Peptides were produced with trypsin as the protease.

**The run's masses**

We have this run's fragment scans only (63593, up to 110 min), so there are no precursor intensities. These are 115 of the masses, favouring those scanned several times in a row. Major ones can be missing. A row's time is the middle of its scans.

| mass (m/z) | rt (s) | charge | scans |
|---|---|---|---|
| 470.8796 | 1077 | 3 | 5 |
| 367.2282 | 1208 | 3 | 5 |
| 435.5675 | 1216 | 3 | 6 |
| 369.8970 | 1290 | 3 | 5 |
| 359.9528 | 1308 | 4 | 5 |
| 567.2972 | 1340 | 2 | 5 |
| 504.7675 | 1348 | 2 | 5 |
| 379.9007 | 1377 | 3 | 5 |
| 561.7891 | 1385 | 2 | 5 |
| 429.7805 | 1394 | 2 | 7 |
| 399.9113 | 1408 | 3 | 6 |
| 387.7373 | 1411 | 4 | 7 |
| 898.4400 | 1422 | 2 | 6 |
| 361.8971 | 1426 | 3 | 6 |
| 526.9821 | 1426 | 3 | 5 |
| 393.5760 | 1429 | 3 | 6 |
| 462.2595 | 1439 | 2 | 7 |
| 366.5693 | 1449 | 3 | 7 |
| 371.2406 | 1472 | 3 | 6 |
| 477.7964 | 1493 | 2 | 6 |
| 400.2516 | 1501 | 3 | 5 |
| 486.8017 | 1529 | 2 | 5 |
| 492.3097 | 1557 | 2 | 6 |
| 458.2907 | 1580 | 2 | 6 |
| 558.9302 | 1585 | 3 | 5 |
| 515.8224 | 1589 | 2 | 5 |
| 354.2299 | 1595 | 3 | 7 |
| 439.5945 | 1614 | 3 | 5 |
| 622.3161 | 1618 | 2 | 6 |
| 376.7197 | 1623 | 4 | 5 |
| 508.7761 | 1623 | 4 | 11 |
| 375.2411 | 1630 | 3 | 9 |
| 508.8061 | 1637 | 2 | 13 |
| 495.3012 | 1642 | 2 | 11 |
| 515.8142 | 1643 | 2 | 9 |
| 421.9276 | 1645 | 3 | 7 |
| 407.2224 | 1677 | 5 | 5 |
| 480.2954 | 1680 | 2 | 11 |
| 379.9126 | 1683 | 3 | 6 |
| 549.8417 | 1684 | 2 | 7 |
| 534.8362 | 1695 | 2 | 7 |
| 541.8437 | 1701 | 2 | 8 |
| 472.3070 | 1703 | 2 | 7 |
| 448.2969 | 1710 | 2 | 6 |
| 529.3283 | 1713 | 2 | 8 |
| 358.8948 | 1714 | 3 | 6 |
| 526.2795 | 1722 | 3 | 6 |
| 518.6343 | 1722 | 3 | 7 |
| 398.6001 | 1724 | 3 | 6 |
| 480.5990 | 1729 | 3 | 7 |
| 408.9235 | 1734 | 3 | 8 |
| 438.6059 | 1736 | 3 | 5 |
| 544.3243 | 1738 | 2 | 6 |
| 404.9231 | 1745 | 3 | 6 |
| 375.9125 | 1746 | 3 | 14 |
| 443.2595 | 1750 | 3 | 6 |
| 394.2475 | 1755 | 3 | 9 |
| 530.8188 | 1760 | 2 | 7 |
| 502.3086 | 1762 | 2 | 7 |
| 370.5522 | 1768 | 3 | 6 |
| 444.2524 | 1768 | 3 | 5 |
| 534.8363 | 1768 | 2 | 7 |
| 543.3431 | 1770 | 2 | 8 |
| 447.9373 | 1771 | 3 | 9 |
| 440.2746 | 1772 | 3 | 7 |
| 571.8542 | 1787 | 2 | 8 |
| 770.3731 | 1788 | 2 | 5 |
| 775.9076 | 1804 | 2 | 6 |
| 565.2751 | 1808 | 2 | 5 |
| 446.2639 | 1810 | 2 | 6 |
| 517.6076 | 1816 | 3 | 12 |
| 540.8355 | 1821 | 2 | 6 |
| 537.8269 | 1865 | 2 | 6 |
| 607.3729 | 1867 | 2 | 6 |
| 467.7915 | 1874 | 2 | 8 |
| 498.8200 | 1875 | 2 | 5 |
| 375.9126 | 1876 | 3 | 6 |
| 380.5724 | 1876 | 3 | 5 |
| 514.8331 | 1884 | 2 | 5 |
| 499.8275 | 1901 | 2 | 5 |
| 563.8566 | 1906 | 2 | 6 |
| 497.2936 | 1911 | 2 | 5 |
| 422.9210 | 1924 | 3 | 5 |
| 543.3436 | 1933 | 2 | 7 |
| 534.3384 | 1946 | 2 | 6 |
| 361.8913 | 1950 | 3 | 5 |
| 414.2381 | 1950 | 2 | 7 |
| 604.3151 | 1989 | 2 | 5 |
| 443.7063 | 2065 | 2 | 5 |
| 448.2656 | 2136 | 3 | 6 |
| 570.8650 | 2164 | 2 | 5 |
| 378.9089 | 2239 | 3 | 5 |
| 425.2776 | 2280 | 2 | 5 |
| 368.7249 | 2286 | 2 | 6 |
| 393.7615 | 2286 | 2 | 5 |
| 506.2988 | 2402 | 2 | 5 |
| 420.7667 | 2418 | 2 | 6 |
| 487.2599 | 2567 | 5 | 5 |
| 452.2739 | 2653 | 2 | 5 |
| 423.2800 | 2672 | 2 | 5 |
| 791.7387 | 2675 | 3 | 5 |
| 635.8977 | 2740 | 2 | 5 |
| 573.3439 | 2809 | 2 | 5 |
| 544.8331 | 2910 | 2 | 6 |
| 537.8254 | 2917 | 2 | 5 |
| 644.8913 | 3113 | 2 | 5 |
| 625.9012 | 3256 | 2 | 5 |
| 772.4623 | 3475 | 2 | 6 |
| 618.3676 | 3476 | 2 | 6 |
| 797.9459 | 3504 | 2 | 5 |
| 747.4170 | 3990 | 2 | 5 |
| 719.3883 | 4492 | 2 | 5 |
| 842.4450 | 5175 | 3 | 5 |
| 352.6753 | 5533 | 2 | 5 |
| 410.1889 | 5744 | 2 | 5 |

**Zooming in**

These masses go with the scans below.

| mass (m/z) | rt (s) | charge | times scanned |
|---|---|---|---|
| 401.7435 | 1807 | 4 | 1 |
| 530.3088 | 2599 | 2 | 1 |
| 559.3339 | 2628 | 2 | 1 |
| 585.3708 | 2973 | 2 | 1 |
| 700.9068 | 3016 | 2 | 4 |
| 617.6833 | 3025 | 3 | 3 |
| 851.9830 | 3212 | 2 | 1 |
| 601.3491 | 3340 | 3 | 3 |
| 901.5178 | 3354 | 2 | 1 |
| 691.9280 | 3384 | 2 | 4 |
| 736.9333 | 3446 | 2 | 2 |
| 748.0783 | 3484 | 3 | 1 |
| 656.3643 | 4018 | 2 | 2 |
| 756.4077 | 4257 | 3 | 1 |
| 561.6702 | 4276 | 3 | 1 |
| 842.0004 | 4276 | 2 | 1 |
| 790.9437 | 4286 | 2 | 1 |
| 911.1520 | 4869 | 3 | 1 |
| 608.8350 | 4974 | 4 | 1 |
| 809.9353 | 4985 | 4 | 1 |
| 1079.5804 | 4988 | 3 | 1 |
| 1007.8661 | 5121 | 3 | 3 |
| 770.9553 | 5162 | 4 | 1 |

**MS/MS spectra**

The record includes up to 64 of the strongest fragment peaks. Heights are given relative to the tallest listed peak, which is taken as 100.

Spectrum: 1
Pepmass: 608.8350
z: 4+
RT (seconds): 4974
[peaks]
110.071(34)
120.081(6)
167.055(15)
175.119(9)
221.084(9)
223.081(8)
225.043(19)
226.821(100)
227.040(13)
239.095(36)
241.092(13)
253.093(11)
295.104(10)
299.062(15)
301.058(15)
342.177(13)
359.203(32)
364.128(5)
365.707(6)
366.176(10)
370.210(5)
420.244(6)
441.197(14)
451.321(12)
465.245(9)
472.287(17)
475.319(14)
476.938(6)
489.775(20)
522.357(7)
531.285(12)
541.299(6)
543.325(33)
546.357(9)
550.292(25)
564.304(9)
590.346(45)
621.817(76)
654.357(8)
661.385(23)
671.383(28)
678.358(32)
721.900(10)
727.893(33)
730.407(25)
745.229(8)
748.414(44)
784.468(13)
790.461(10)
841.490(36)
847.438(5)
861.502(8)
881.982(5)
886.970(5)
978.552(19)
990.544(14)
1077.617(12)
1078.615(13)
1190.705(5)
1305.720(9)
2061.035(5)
Explained peaks: 621.817: b9++ | 590.346: b3 | 748.414: b5 | 841.490: y8 | 110.071: Imm-H | 727.893: b11++ | 543.325: y5 | 359.203: y3 | 678.358: b10++ | 671.383: y6 | 730.407: b5-H2O | 550.292: b13+++ | 661.385: b4 | 489.775: y9++ | 978.552: y9 | 472.287: y4 | 475.319: b2 | 990.544: b7 | 342.177: y3-NH3 | 784.468: y7 | 1078.615: y10 isotope | 1077.617: y10 | 531.285: b12+++ | 253.093: internal-HD | 366.176: internal-HDI | 721.900: y13++ | 1305.720: y12 | 465.245: internal-HDIV | 564.304: b8++ | 175.119: y1 | 654.357: b16+++ | 861.502: b6 | 370.210: internal-GLQA | 1190.705: y11
Suggested sequence: (tmtpro)-GLDASIEHDIVHGLQALPSR
Assignment confidence: 0.99

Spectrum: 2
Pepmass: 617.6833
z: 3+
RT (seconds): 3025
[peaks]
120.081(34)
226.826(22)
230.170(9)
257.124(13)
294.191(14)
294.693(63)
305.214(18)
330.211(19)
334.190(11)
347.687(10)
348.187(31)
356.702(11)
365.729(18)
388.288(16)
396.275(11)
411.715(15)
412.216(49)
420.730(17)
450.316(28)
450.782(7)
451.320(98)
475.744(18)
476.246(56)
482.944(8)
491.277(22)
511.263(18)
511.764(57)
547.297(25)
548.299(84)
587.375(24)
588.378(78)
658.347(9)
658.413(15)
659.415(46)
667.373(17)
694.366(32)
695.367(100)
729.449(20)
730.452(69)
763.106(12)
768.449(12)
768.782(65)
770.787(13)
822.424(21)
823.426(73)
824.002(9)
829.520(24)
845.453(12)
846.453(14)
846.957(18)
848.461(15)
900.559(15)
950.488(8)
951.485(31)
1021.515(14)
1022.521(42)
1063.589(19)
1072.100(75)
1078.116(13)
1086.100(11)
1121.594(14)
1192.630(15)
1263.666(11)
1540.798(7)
Explained peaks: 695.367: b4 | 451.320: y1 | 548.299: b3 | 588.378: y2 | 823.426: b5 | 730.452: y4 | 294.693: y2++ | 659.415: y3 | 1022.521: b7 | 120.081: Imm-F | 951.485: b6 | 829.520: y5 | 491.277: b2 | 330.211: y3++ | 365.729: y4++ | 305.214: intact tag | 667.373: a4 | 1192.630: b9 | 900.559: y6 | 1121.594: b8 | 257.124: internal-QQ | 1263.666: b10 | 450.782: y6++
Suggested sequence: (tmtpro)-GEGFQQAVAAHK(tmtpro)
Assignment confidence: 0.99

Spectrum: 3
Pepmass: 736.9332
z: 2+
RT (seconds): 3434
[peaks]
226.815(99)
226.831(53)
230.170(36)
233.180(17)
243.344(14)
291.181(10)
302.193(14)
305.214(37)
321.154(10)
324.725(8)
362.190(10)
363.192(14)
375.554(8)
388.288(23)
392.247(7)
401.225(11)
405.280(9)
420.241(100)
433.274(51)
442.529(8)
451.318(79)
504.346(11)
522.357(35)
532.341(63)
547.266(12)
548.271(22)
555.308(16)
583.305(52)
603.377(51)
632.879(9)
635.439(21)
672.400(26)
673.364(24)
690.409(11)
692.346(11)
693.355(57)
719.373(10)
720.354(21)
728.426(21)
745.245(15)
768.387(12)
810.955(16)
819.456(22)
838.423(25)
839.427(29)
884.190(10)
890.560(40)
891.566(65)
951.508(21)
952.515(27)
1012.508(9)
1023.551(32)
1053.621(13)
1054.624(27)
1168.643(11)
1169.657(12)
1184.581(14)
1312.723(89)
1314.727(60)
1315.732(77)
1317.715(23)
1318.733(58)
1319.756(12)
Explained peaks: 420.241: b1 | 451.318: y1 | 583.305: b2 | 890.560: y6 | 305.214: intact tag | 522.357: y2 | 838.423: b5 | 951.508: b6 | 635.439: y3 | 555.308: a2 | 1053.621: y7 | 504.346: y2-H2O | 392.247: a1
Suggested sequence: (tmtpro)-DYPSALAK(tmtpro)
Assignment confidence: 0.98

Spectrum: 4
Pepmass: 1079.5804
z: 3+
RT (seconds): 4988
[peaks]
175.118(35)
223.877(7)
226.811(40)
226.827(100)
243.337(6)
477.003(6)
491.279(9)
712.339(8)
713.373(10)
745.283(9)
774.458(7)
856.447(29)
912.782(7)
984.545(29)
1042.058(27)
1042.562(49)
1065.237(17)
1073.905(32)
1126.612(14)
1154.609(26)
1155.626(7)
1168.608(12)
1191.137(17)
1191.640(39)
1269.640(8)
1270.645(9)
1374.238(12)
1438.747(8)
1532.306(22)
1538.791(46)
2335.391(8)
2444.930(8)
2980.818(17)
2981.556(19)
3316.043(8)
Explained peaks: 1042.562: y19++ isotope | 1191.640: b19++ isotope | 175.118: y1 | 1073.905: precursor-NH3+++ | 984.545: y18++ | 856.447: y8 | 1042.058: y19++ | 1154.609: b8 | 1191.137: b19++ | 1126.612: b18++ | 713.373: b10++ | 1270.645: b9 isotope | 491.279: b2 | 1269.640: b9 | 774.458: b5
Suggested sequence: (tmtpro)-GEGILQHDDRPFVISGILEPTGTPLDR
Assignment confidence: 0.90

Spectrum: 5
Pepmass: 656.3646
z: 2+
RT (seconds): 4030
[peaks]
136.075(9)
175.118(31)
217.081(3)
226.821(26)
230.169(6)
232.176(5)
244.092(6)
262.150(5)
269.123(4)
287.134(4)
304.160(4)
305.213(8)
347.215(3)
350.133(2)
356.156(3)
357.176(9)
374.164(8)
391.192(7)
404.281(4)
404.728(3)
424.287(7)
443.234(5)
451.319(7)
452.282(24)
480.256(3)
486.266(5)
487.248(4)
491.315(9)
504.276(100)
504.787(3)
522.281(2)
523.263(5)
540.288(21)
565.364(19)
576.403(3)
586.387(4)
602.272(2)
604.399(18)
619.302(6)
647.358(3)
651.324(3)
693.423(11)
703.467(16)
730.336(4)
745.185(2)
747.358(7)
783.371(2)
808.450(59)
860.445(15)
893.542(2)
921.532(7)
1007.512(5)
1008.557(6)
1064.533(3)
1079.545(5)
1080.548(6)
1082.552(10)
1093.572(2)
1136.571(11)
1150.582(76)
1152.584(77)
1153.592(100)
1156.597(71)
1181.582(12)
Explained peaks: 504.276: y4 | 808.450: b4 | 175.118: y1 | 452.282: b1 | 565.364: b2 | 860.445: y7 | 693.423: b3 | 357.176: internal-IQD | 305.213: intact tag | 374.164: y3-NH3 | 424.287: a1 | 747.358: y6 | 391.192: y3 | 921.532: b5 | 1008.557: b6 | 619.302: y5 | 486.266: y4-H2O | 730.336: y6-NH3 | 304.160: y2 | 287.134: y2-NH3 | 487.248: y4-NH3 | 647.358: precursor-H2O++ | 602.272: y5-NH3 | 893.542: a5
Suggested sequence: (tmtpro)-FIQDLSER
Assignment confidence: 0.99

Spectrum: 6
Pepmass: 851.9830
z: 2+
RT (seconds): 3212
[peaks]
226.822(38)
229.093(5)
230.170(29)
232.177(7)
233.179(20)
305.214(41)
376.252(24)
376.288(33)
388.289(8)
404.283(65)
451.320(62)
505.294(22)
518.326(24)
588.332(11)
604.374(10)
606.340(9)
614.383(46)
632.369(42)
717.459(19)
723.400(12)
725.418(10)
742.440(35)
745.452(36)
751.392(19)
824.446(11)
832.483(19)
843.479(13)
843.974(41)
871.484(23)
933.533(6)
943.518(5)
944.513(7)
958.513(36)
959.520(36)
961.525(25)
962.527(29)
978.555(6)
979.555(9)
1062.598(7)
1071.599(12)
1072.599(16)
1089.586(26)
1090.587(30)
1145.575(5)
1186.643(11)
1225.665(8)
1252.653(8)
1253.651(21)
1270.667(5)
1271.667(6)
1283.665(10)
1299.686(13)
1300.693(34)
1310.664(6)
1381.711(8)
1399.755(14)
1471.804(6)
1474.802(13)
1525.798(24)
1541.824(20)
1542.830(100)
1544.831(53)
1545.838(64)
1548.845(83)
Explained peaks: 404.283: b1 | 451.320: y1 | 614.383: y2 | 632.369: b3 | 305.214: intact tag | 959.520: y5 isotope | 745.452: b4 | 958.513: y5 | 742.440: y3 | 376.288: a1 | 1090.587: b7 isotope | 962.527: b6 isotope | 1089.586: b7 | 961.525: b6 | 518.326: b2 | 871.484: y4 | 832.483: b5 | 717.459: a4 | 843.479: precursor-NH3++ | 1299.686: y8 | 1071.599: y6 | 604.374: a3 | 725.418: y3-NH3 | 1252.653: b8 | 933.533: a6 | 943.518: b6-H2O
Suggested sequence: (tmtpro)-VNNLSEQYK(tmtpro)
Assignment confidence: 0.99

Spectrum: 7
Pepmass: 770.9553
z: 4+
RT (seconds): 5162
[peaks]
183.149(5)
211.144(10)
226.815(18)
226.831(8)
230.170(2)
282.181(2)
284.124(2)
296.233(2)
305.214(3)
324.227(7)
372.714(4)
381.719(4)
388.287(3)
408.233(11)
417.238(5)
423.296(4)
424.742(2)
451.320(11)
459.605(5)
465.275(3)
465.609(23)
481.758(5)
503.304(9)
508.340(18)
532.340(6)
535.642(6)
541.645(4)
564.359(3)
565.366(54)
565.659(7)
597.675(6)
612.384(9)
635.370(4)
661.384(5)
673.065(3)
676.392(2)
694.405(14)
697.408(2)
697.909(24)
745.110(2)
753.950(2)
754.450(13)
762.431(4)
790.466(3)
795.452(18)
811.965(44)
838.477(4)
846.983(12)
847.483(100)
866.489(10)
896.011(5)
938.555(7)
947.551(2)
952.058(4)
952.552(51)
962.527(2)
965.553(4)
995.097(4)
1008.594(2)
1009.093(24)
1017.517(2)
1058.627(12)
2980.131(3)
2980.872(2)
Explained peaks: 847.483: b11++ | 565.366: y3 | 952.552: b13++ | 811.965: b10++ | 1009.093: b14++ | 697.909: b8++ | 795.452: y5 | 508.340: y2 | 694.405: y4 | 754.450: b9++ | 1058.627: b15++ | 451.320: y1 | 211.144: internal-PL | 866.489: y6 | 324.227: internal-PLI | 532.340: b3 | 661.384: b4 | 896.011: b12++ | 183.149: internal-PL-CO | 838.477: b11-H2O++ | 965.553: y7 | 762.431: b5 | 423.296: internal-PLIV | 305.214: intact tag | 790.466: internal-EK(tmtpro)LD | 947.551: y7-H2O | 424.742: y6-H2O++ | 676.392: y4-H2O | 282.181: internal-APL | 284.124: internal-DAP
Suggested sequence: (tmtpro)-GAVETAEK(tmtpro)LDAPLIVVATQ(deam)GGK(tmtpro)
Assignment confidence: 0.99

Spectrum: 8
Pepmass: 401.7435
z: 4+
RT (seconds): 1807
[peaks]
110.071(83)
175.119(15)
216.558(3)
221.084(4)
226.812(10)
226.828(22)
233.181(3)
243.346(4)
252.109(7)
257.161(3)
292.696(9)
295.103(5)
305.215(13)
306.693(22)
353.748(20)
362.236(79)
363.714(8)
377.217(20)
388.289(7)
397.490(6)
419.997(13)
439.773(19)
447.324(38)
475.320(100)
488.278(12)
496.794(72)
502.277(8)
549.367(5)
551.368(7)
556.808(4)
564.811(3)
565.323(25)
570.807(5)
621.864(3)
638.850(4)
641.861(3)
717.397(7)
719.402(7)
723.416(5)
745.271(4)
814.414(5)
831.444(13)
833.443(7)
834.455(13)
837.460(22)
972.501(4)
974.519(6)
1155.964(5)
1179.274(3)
Explained peaks: 475.320: b2 | 110.071: Imm-H | 362.236: b1 | 496.794: y6++ | 447.324: a2 | 565.323: y7++ | 306.693: b3++ | 377.217: y7+++ | 353.748: y3++ | 439.773: y5++ | 175.119: y1 | 305.215: intact tag | 488.278: y6-NH3++ | 363.714: b4++ | 252.109: internal-HN | 719.402: internal-NGDK(tmtpro) | 397.490: precursor-NH3++++ | 556.808: y7-NH3++ | 621.864: y8++ | 257.161: y2-NH3
Suggested sequence: (tmtpro)-GIHNGDK(tmtpro)VR
Assignment confidence: 0.99

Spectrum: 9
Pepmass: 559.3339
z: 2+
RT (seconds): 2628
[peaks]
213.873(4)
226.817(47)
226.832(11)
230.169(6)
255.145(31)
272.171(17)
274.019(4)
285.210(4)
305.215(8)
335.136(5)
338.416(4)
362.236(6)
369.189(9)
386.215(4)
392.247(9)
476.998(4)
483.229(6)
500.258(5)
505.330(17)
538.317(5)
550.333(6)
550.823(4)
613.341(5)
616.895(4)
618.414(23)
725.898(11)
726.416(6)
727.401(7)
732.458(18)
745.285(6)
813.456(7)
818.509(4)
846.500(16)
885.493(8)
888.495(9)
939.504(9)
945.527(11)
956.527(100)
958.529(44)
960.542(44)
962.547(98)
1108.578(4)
Explained peaks: 255.145: y2-NH3 | 618.414: b3 | 732.458: b4 | 272.171: y2 | 505.330: b2 | 846.500: b5 | 392.247: b1 | 369.189: y3-NH3 | 305.215: intact tag | 483.229: y4-NH3 | 550.333: precursor-H2O++ | 613.341: y5 | 500.258: y4 | 550.823: precursor-NH3++ | 818.509: a5 | 386.215: y3
Suggested sequence: (tmtpro)-SLINNPR
Assignment confidence: 0.99

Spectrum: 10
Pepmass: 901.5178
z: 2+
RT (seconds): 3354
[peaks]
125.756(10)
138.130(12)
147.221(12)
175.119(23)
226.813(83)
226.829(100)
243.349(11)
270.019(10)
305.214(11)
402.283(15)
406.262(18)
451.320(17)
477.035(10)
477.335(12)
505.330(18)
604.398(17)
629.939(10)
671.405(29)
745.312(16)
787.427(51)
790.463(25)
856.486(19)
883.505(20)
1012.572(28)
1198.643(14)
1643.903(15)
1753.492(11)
Explained peaks: 671.405: y3 | 1012.572: y7 | 790.463: b5 | 856.486: y5 | 406.262: b1 | 505.330: b2 | 604.398: b3 | 451.320: y1 | 1198.643: y9 | 477.335: a2 | 305.214: intact tag
Suggested sequence: (tmtpro)-TVVADGVGQGYK(tmtpro)
Assignment confidence: 0.99

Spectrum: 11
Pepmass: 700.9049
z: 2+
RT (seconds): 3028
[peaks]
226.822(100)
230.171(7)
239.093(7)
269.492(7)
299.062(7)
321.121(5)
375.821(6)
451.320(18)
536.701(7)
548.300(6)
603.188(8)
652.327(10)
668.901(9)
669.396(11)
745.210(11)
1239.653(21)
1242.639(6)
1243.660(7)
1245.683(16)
Explained peaks: none
Suggested sequence: no confident match

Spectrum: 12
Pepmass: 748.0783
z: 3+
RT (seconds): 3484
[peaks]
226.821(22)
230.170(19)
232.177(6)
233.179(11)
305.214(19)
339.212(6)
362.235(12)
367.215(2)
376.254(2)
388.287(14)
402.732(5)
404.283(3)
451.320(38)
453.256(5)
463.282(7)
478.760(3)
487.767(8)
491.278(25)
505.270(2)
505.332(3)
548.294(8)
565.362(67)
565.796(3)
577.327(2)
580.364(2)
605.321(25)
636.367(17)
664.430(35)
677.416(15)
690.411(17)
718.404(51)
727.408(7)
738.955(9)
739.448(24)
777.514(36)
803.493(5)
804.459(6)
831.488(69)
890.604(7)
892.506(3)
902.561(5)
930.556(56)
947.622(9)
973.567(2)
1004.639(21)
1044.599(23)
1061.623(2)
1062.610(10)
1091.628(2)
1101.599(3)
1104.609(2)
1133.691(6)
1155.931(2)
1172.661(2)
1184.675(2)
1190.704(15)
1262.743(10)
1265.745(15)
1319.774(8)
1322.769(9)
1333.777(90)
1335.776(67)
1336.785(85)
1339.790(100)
Explained peaks: 451.320: y1 | 305.214: intact tag | 636.367: b3 | 677.416: y3 | 339.212: y3++ | 804.459: b5 | 892.506: y5 | 376.254: b1 | 580.364: y2
Suggested sequence: (tmtpro)-APYPATSSSALTNPEK(tmtpro)
Assignment confidence: 0.85

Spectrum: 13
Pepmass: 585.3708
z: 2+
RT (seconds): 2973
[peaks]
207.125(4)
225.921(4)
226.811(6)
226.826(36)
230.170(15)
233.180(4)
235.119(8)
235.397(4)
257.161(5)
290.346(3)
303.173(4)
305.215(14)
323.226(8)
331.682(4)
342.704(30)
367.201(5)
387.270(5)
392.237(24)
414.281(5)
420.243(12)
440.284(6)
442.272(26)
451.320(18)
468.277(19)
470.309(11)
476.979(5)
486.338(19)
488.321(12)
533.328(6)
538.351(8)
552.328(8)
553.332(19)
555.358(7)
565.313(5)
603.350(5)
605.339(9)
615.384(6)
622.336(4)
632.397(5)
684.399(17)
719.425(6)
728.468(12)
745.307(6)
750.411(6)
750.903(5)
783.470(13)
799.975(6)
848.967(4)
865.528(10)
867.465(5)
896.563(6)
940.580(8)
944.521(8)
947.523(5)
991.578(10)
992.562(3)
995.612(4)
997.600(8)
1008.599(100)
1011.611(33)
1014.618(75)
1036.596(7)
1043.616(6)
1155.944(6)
Explained peaks: 442.272: b1 | 392.237: b4++ | 486.338: y4 | 684.399: b3 | 305.215: intact tag | 783.470: b4 | 728.468: y6 | 555.358: b2 | 896.563: b5 | 615.384: y5 | 414.281: a1 | 387.270: y3 | 257.161: y2-NH3 | 995.612: b6
Suggested sequence: (tmtpro)-HIEVIVR
Assignment confidence: 0.99

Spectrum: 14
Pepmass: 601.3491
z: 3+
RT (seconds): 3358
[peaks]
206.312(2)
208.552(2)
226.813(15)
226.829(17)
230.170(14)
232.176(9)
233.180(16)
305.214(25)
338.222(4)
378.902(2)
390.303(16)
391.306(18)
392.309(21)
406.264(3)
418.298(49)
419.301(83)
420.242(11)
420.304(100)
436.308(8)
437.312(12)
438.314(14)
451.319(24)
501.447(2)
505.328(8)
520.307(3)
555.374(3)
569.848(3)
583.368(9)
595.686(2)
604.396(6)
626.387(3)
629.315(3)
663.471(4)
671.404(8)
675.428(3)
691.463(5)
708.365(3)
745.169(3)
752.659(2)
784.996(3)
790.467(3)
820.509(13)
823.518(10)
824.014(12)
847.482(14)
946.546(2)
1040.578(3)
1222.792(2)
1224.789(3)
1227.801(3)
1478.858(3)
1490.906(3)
The same neutral mass as scan 10, in a different charge state and at about the same time. The peaks in common include that scan's b1, b2, b3, b5, y1 and y3.
Explained peaks: 305.214: intact tag | 451.319: y1 | 847.482: b6 | 671.404: y3 | 505.328: b2 | 604.396: b3 | 790.467: b5 | 406.264: b1 | 675.428: b4 | 946.546: b7
Suggested sequence: (tmtpro)-TVVADGVGQGYK(tmtpro)
Assignment confidence: 0.90

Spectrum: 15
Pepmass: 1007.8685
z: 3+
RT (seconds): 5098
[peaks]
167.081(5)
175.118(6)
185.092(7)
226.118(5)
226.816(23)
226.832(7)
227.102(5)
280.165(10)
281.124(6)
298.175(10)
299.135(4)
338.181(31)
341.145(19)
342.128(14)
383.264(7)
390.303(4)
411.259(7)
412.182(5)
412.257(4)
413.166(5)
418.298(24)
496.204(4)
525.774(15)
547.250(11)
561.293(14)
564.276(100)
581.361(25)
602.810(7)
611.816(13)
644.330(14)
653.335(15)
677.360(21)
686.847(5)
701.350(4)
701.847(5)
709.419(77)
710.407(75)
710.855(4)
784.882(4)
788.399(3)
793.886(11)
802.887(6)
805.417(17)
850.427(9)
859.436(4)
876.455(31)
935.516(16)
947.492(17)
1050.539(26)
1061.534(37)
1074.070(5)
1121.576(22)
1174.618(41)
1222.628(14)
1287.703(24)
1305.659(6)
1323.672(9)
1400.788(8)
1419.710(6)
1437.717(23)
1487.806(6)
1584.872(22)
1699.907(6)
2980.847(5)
Explained peaks: 564.276: y4 | 709.419: b3 | 1174.618: y10 | 1061.534: y9 | 338.181: y2 | 876.455: y7 | 1050.539: b6 | 581.361: b2 | 1287.703: y11 | 418.298: b1 | 1437.717: b10 | 1584.872: y14 | 1121.576: b7 | 677.360: y5 | 947.492: y8 | 805.417: y6 | 935.516: b5 | 342.128: internal-PQ(deam)D | 1222.628: b8 | 547.250: y4-NH3 | 298.175: internal-PSL | 280.165: internal-PSL-H2O | 1323.672: b9 | 1400.788: y12 | 411.259: internal-PSLI | 185.092: internal-PS | 1487.806: y13 | 1419.710: b10-H2O | 281.124: internal-NPS-H2O | 175.118: y1 | 1305.659: b9-H2O | 167.081: internal-PS-H2O | 227.102: internal-PQ(deam) | 226.118: internal-QP | 413.166: internal-PQ(deam)DA | 859.436: y7-NH3 | 390.303: a1 | 412.257: internal-ILNA | 299.135: internal-NPS | 788.399: y6-NH3
Suggested sequence: (tmtpro)-LYQPQ(deam)DATTNPSLILNAAQIPEYR
Assignment confidence: 0.65
Close rivals: (tmtpro)-LYQ(deam)PQDATTNPSLILNAAQIPEYR (0.30)
Too few site-determining ions to place the modification firmly.

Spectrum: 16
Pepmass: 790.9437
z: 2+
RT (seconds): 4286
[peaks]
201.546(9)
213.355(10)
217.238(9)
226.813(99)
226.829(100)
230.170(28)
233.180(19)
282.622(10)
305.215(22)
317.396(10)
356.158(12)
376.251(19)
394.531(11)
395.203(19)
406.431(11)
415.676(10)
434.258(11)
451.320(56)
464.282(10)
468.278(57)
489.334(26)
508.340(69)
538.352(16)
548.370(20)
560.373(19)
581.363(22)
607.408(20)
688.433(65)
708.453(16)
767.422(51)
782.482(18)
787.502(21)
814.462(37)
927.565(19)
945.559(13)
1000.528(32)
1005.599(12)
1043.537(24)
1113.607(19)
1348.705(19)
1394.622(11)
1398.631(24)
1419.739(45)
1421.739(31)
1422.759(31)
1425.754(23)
Explained peaks: 468.278: b1 | 451.320: y1 | 767.422: b4 | 814.462: y4 | 1000.528: y6 | 1043.537: b6 | 305.215: intact tag | 581.363: b2 | 1113.607: y7 | 538.352: y2
Suggested sequence: (tmtpro)-YLADFESK(tmtpro)
Assignment confidence: 0.98
Further peaks fit a co-eluting peptide: (tmtpro)-AIAQVGTISANSDETVGK(tmtpro), 3+, precursor 790.44. Ions: 489.334: b2 | 508.340: y2 | 560.373: b3 | 607.408: y3 | 688.433: b4 | 708.453: y4 | 787.502: b5

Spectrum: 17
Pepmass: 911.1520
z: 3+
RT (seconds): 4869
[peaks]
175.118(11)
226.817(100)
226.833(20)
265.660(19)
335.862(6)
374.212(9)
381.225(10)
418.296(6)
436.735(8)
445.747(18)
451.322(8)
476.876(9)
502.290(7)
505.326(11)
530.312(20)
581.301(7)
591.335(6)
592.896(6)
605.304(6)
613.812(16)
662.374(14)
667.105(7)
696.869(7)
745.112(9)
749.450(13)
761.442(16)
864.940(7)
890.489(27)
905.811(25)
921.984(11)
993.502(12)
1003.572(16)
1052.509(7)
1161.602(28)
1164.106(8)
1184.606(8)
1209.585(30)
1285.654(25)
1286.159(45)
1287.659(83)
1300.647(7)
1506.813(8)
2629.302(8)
Explained peaks: 1209.585: y10-NH3 | 890.489: b6 | 530.312: y4 | 265.660: y4++ | 761.442: b5 | 613.812: y10++ | 1003.572: b7 | 662.374: b4 | 175.118: y1 | 436.735: y7++ | 864.940: y14++ | 591.335: b3 | 605.304: y10-NH3++
Suggested sequence: (tmtpro)-TGQAVELFNQLPQELNDAQRR
Assignment confidence: 0.90

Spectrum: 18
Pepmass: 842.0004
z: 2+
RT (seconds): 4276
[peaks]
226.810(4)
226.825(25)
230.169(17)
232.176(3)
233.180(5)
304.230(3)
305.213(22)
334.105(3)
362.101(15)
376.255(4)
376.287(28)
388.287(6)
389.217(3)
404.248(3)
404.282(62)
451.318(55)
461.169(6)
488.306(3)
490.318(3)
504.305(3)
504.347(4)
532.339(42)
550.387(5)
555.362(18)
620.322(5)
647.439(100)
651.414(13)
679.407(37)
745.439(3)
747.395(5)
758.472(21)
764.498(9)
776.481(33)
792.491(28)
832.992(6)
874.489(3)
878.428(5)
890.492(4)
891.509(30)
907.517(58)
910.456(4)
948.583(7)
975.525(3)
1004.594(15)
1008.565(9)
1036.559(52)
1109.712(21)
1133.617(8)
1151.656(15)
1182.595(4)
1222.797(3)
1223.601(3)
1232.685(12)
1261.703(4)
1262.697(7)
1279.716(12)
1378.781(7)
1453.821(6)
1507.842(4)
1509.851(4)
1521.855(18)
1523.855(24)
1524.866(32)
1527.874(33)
Explained peaks: 647.439: y3 | 404.282: b1 | 907.517: b5 | 451.318: y1 | 1036.559: b6 | 532.339: b2 | 679.407: b3 | 776.481: y4 | 891.509: y5 | 376.287: a1 | 792.491: b4 | 305.213: intact tag | 758.472: y4-H2O | 1151.656: y7 | 1004.594: y6 | 651.414: a3 | 1232.685: b8 | 1279.716: y8 | 1008.565: a6 | 764.498: a4 | 1133.617: b7 | 1262.697: y8-NH3 | 832.992: precursor-H2O++ | 550.387: y2 | 890.492: b5-NH3 | 1261.703: y8-H2O | 504.347: a2 | 874.489: y5-NH3 | 389.217: internal-QFI
Suggested sequence: (tmtpro)-VQFIDEPVK(tmtpro)
Assignment confidence: 0.99

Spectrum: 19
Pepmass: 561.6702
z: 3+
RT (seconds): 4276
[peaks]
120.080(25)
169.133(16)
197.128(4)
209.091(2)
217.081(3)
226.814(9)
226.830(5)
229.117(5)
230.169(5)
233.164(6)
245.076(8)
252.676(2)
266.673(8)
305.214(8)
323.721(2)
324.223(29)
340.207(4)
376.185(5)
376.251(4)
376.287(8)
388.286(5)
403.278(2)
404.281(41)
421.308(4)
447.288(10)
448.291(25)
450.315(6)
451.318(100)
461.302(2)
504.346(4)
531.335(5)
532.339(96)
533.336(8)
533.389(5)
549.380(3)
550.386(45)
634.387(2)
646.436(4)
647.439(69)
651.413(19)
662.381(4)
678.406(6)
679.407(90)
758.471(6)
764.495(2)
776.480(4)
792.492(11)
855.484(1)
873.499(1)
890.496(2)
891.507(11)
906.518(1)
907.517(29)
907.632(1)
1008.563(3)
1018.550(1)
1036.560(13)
The same neutral mass as scan 18, in a different charge state and at about the same time. Recurring here: that scan's b4, b5, b6, y1, y2, y3, y4 and y5.
Explained peaks: 451.318: y1 | 532.339: b2 | 679.407: b3 | 647.439: y3 | 550.386: y2 | 404.281: b1 | 907.517: b5 | 324.223: y3++ | 120.080: Imm-F | 651.413: a3 | 169.133: internal-PV-CO | 1036.560: b6 | 792.492: b4 | 891.507: y5 | 376.287: a1 | 245.076: internal-DE | 305.214: intact tag | 758.471: y4-H2O | 229.117: internal-ID | 376.185: internal-FID | 197.128: internal-PV | 662.381: b3-NH3 | 776.480: y4 | 504.346: a2 | 1008.563: a6 | 217.081: internal-DE-CO | 764.495: a4 | 890.496: b5-NH3 | 873.499: y5-H2O | 1018.550: b6-H2O
Suggested sequence: (tmtpro)-VQFIDEPVK(tmtpro)
Assignment confidence: 0.99

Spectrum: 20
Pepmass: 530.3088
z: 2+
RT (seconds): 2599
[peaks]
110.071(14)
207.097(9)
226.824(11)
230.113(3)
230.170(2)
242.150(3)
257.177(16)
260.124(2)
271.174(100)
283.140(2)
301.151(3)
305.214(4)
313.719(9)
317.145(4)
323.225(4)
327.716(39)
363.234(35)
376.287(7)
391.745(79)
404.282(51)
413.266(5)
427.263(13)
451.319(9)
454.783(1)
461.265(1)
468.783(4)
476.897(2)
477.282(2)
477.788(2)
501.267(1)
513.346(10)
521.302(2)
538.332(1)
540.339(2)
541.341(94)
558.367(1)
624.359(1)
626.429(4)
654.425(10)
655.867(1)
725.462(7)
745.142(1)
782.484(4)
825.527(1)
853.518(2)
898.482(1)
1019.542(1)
Explained peaks: 541.341: b2 | 391.745: b5++ | 404.282: b1 | 363.234: b4++ | 110.071: Imm-H | 427.263: b6++ | 654.425: b3 | 513.346: a2 | 207.097: y2 | 376.287: a1 | 725.462: b4 | 317.145: y4-H2O | 468.783: b7-H2O++ | 782.484: b5 | 305.214: intact tag | 626.429: a3 | 242.150: internal-LAG | 301.151: internal-AGAT | 230.113: internal-GAT | 477.788: b7++ | 260.124: y3-H2O | 853.518: b6 | 521.302: precursor-H2O++ | 825.527: a6 | 501.267: y6-H2O
Suggested sequence: (tmtpro)-VHLAGATS
Assignment confidence: 0.99

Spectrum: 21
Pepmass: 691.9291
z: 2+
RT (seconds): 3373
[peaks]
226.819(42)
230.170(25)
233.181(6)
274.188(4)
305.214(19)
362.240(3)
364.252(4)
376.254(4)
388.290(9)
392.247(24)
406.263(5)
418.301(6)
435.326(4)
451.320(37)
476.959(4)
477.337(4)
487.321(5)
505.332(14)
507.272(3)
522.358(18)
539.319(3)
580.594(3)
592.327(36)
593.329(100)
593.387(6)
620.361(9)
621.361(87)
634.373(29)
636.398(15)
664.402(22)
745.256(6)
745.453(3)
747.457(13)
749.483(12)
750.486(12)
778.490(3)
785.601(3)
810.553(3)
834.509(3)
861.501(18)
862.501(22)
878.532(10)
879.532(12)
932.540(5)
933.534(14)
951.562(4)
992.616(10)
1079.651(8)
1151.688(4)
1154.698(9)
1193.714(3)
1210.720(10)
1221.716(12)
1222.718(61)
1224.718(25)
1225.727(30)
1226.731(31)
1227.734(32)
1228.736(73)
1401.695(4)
Explained peaks: 451.320: y1 | 634.373: b3 | 392.247: b1 | 305.214: intact tag | 522.358: y2 | 861.501: b5 | 636.398: y3 | 505.332: b2 | 747.457: b4 | 749.483: y4 | 878.532: y5 | 932.540: b6 | 487.321: b2-H2O | 477.337: a2 | 364.252: a1
Suggested sequence: (tmtpro)-SIELNAK(tmtpro)
Assignment confidence: 0.99

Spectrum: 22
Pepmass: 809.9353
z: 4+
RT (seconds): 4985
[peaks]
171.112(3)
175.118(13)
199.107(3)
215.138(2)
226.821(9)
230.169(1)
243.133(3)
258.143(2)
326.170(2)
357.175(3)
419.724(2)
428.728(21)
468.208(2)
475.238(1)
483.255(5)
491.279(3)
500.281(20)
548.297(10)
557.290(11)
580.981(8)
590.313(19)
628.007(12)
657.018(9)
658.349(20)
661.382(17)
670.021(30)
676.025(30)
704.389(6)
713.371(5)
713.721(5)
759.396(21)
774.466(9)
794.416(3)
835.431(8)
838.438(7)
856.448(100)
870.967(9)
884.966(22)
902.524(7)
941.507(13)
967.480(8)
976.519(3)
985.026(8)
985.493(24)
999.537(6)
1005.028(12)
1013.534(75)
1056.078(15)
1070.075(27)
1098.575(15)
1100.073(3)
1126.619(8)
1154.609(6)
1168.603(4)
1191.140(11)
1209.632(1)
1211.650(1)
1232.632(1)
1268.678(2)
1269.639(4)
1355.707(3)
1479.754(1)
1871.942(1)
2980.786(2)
Same neutral mass as scan 4, in a different charge state and at about the same time. Shared peaks include that scan's b5, b8, b9, b10++, b18++, b19++, y1 and y8.
Explained peaks: 856.448: y8 | 1013.534: b16++ | 676.025: b16+++ | 1070.075: b17++ | 985.493: y9 | 884.966: b13++ | 428.728: y8++ | 759.396: y7 | 658.349: y6 | 500.281: y4 | 590.313: b13+++ | 661.382: b4 | 1098.575: y10 | 941.507: b14++ | 175.118: y1 | 628.007: b14+++ | 1005.028: b16-NH3++ | 557.290: b12+++ | 1191.140: b19++ | 548.297: b3 | 657.018: b15+++ | 774.466: b5 | 835.431: b12++ | 1126.619: b18++ | 967.480: y9-H2O | 985.026: b15++ | 902.524: b6 | 838.438: y8-H2O | 1154.609: b8 | 483.255: y4-NH3 | 713.371: b10++ | 713.721: b17+++ | 1269.639: b9 | 491.279: b2 | 171.112: internal-GI | 976.519: b15-NH3++ | 199.107: internal-PT | 243.133: internal-LE | 357.175: internal-PTGT | 1355.707: y13 | 215.138: internal-LE-CO | 326.170: internal-PLD | 419.724: y8-H2O++ | 258.143: internal-ISG | 1268.678: y12 | 1211.650: y11
Suggested sequence: (tmtpro)-GEGILQHDDRPFVISGILEPTGTPLDR
Assignment confidence: 0.99

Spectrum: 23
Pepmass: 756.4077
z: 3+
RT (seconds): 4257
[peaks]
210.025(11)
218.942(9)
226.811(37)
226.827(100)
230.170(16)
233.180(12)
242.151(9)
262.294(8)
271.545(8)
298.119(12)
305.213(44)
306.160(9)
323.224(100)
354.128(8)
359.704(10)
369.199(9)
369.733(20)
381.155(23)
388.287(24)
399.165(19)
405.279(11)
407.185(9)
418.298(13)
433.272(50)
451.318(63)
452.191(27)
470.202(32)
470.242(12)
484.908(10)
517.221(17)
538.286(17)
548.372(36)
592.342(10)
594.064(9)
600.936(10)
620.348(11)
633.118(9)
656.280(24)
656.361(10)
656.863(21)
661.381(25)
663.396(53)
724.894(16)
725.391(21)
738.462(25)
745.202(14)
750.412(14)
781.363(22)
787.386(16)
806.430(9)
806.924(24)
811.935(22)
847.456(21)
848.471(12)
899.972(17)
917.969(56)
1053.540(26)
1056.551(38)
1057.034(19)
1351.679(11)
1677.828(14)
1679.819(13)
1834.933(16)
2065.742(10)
Explained peaks: 451.318: y1 | 917.969: y12++ | 433.272: b1 | 305.213: intact tag | 738.462: y3 | 811.935: y10++ | 369.733: y3++ | 1834.933: y12 | 405.279: a1
Suggested sequence: (tmtpro)-QPDLNWENLDMRK(tmtpro)
Assignment confidence: 0.85

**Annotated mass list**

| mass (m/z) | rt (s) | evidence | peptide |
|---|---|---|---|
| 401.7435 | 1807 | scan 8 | (tmtpro)-GIHNGDK(tmtpro)VR |
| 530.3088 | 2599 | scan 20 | (tmtpro)-VHLAGATS |
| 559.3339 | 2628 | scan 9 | (tmtpro)-SLINNPR |
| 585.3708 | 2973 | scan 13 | (tmtpro)-HIEVIVR |
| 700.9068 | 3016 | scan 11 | not assigned |
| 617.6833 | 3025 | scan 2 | (tmtpro)-GEGFQQAVAAHK(tmtpro) |
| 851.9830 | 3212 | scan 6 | (tmtpro)-VNNLSEQYK(tmtpro) |
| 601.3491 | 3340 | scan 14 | (tmtpro)-TVVADGVGQGYK(tmtpro) |
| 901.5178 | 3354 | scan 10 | (tmtpro)-TVVADGVGQGYK(tmtpro) |
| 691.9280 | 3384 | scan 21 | (tmtpro)-SIELNAK(tmtpro) |
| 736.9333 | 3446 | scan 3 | (tmtpro)-DYPSALAK(tmtpro) |
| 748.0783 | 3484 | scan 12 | (tmtpro)-APYPATSSSALTNPEK(tmtpro) |
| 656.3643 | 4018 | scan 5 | (tmtpro)-FIQDLSER |
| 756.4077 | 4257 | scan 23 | (tmtpro)-QPDLNWENLDMRK(tmtpro) |
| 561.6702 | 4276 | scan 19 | (tmtpro)-VQFIDEPVK(tmtpro) |
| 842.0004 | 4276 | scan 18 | (tmtpro)-VQFIDEPVK(tmtpro) |
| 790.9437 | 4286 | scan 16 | (tmtpro)-YLADFESK(tmtpro) |
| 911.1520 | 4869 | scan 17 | (tmtpro)-TGQAVELFNQLPQELNDAQRR |
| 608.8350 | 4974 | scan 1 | (tmtpro)-GLDASIEHDIVHGLQALPSR |
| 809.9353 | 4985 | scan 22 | (tmtpro)-GEGILQHDDRPFVISGILEPTGTPLDR |
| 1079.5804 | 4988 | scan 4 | (tmtpro)-GEGILQHDDRPFVISGILEPTGTPLDR |
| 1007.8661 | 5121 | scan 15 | (tmtpro)-LYQPQ(deam)DATTNPSLILNAAQIPEYR (site uncertain) |
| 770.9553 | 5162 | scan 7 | (tmtpro)-GAVETAEK(tmtpro)LDAPLIVVATQ(deam)GGK(tmtpro) |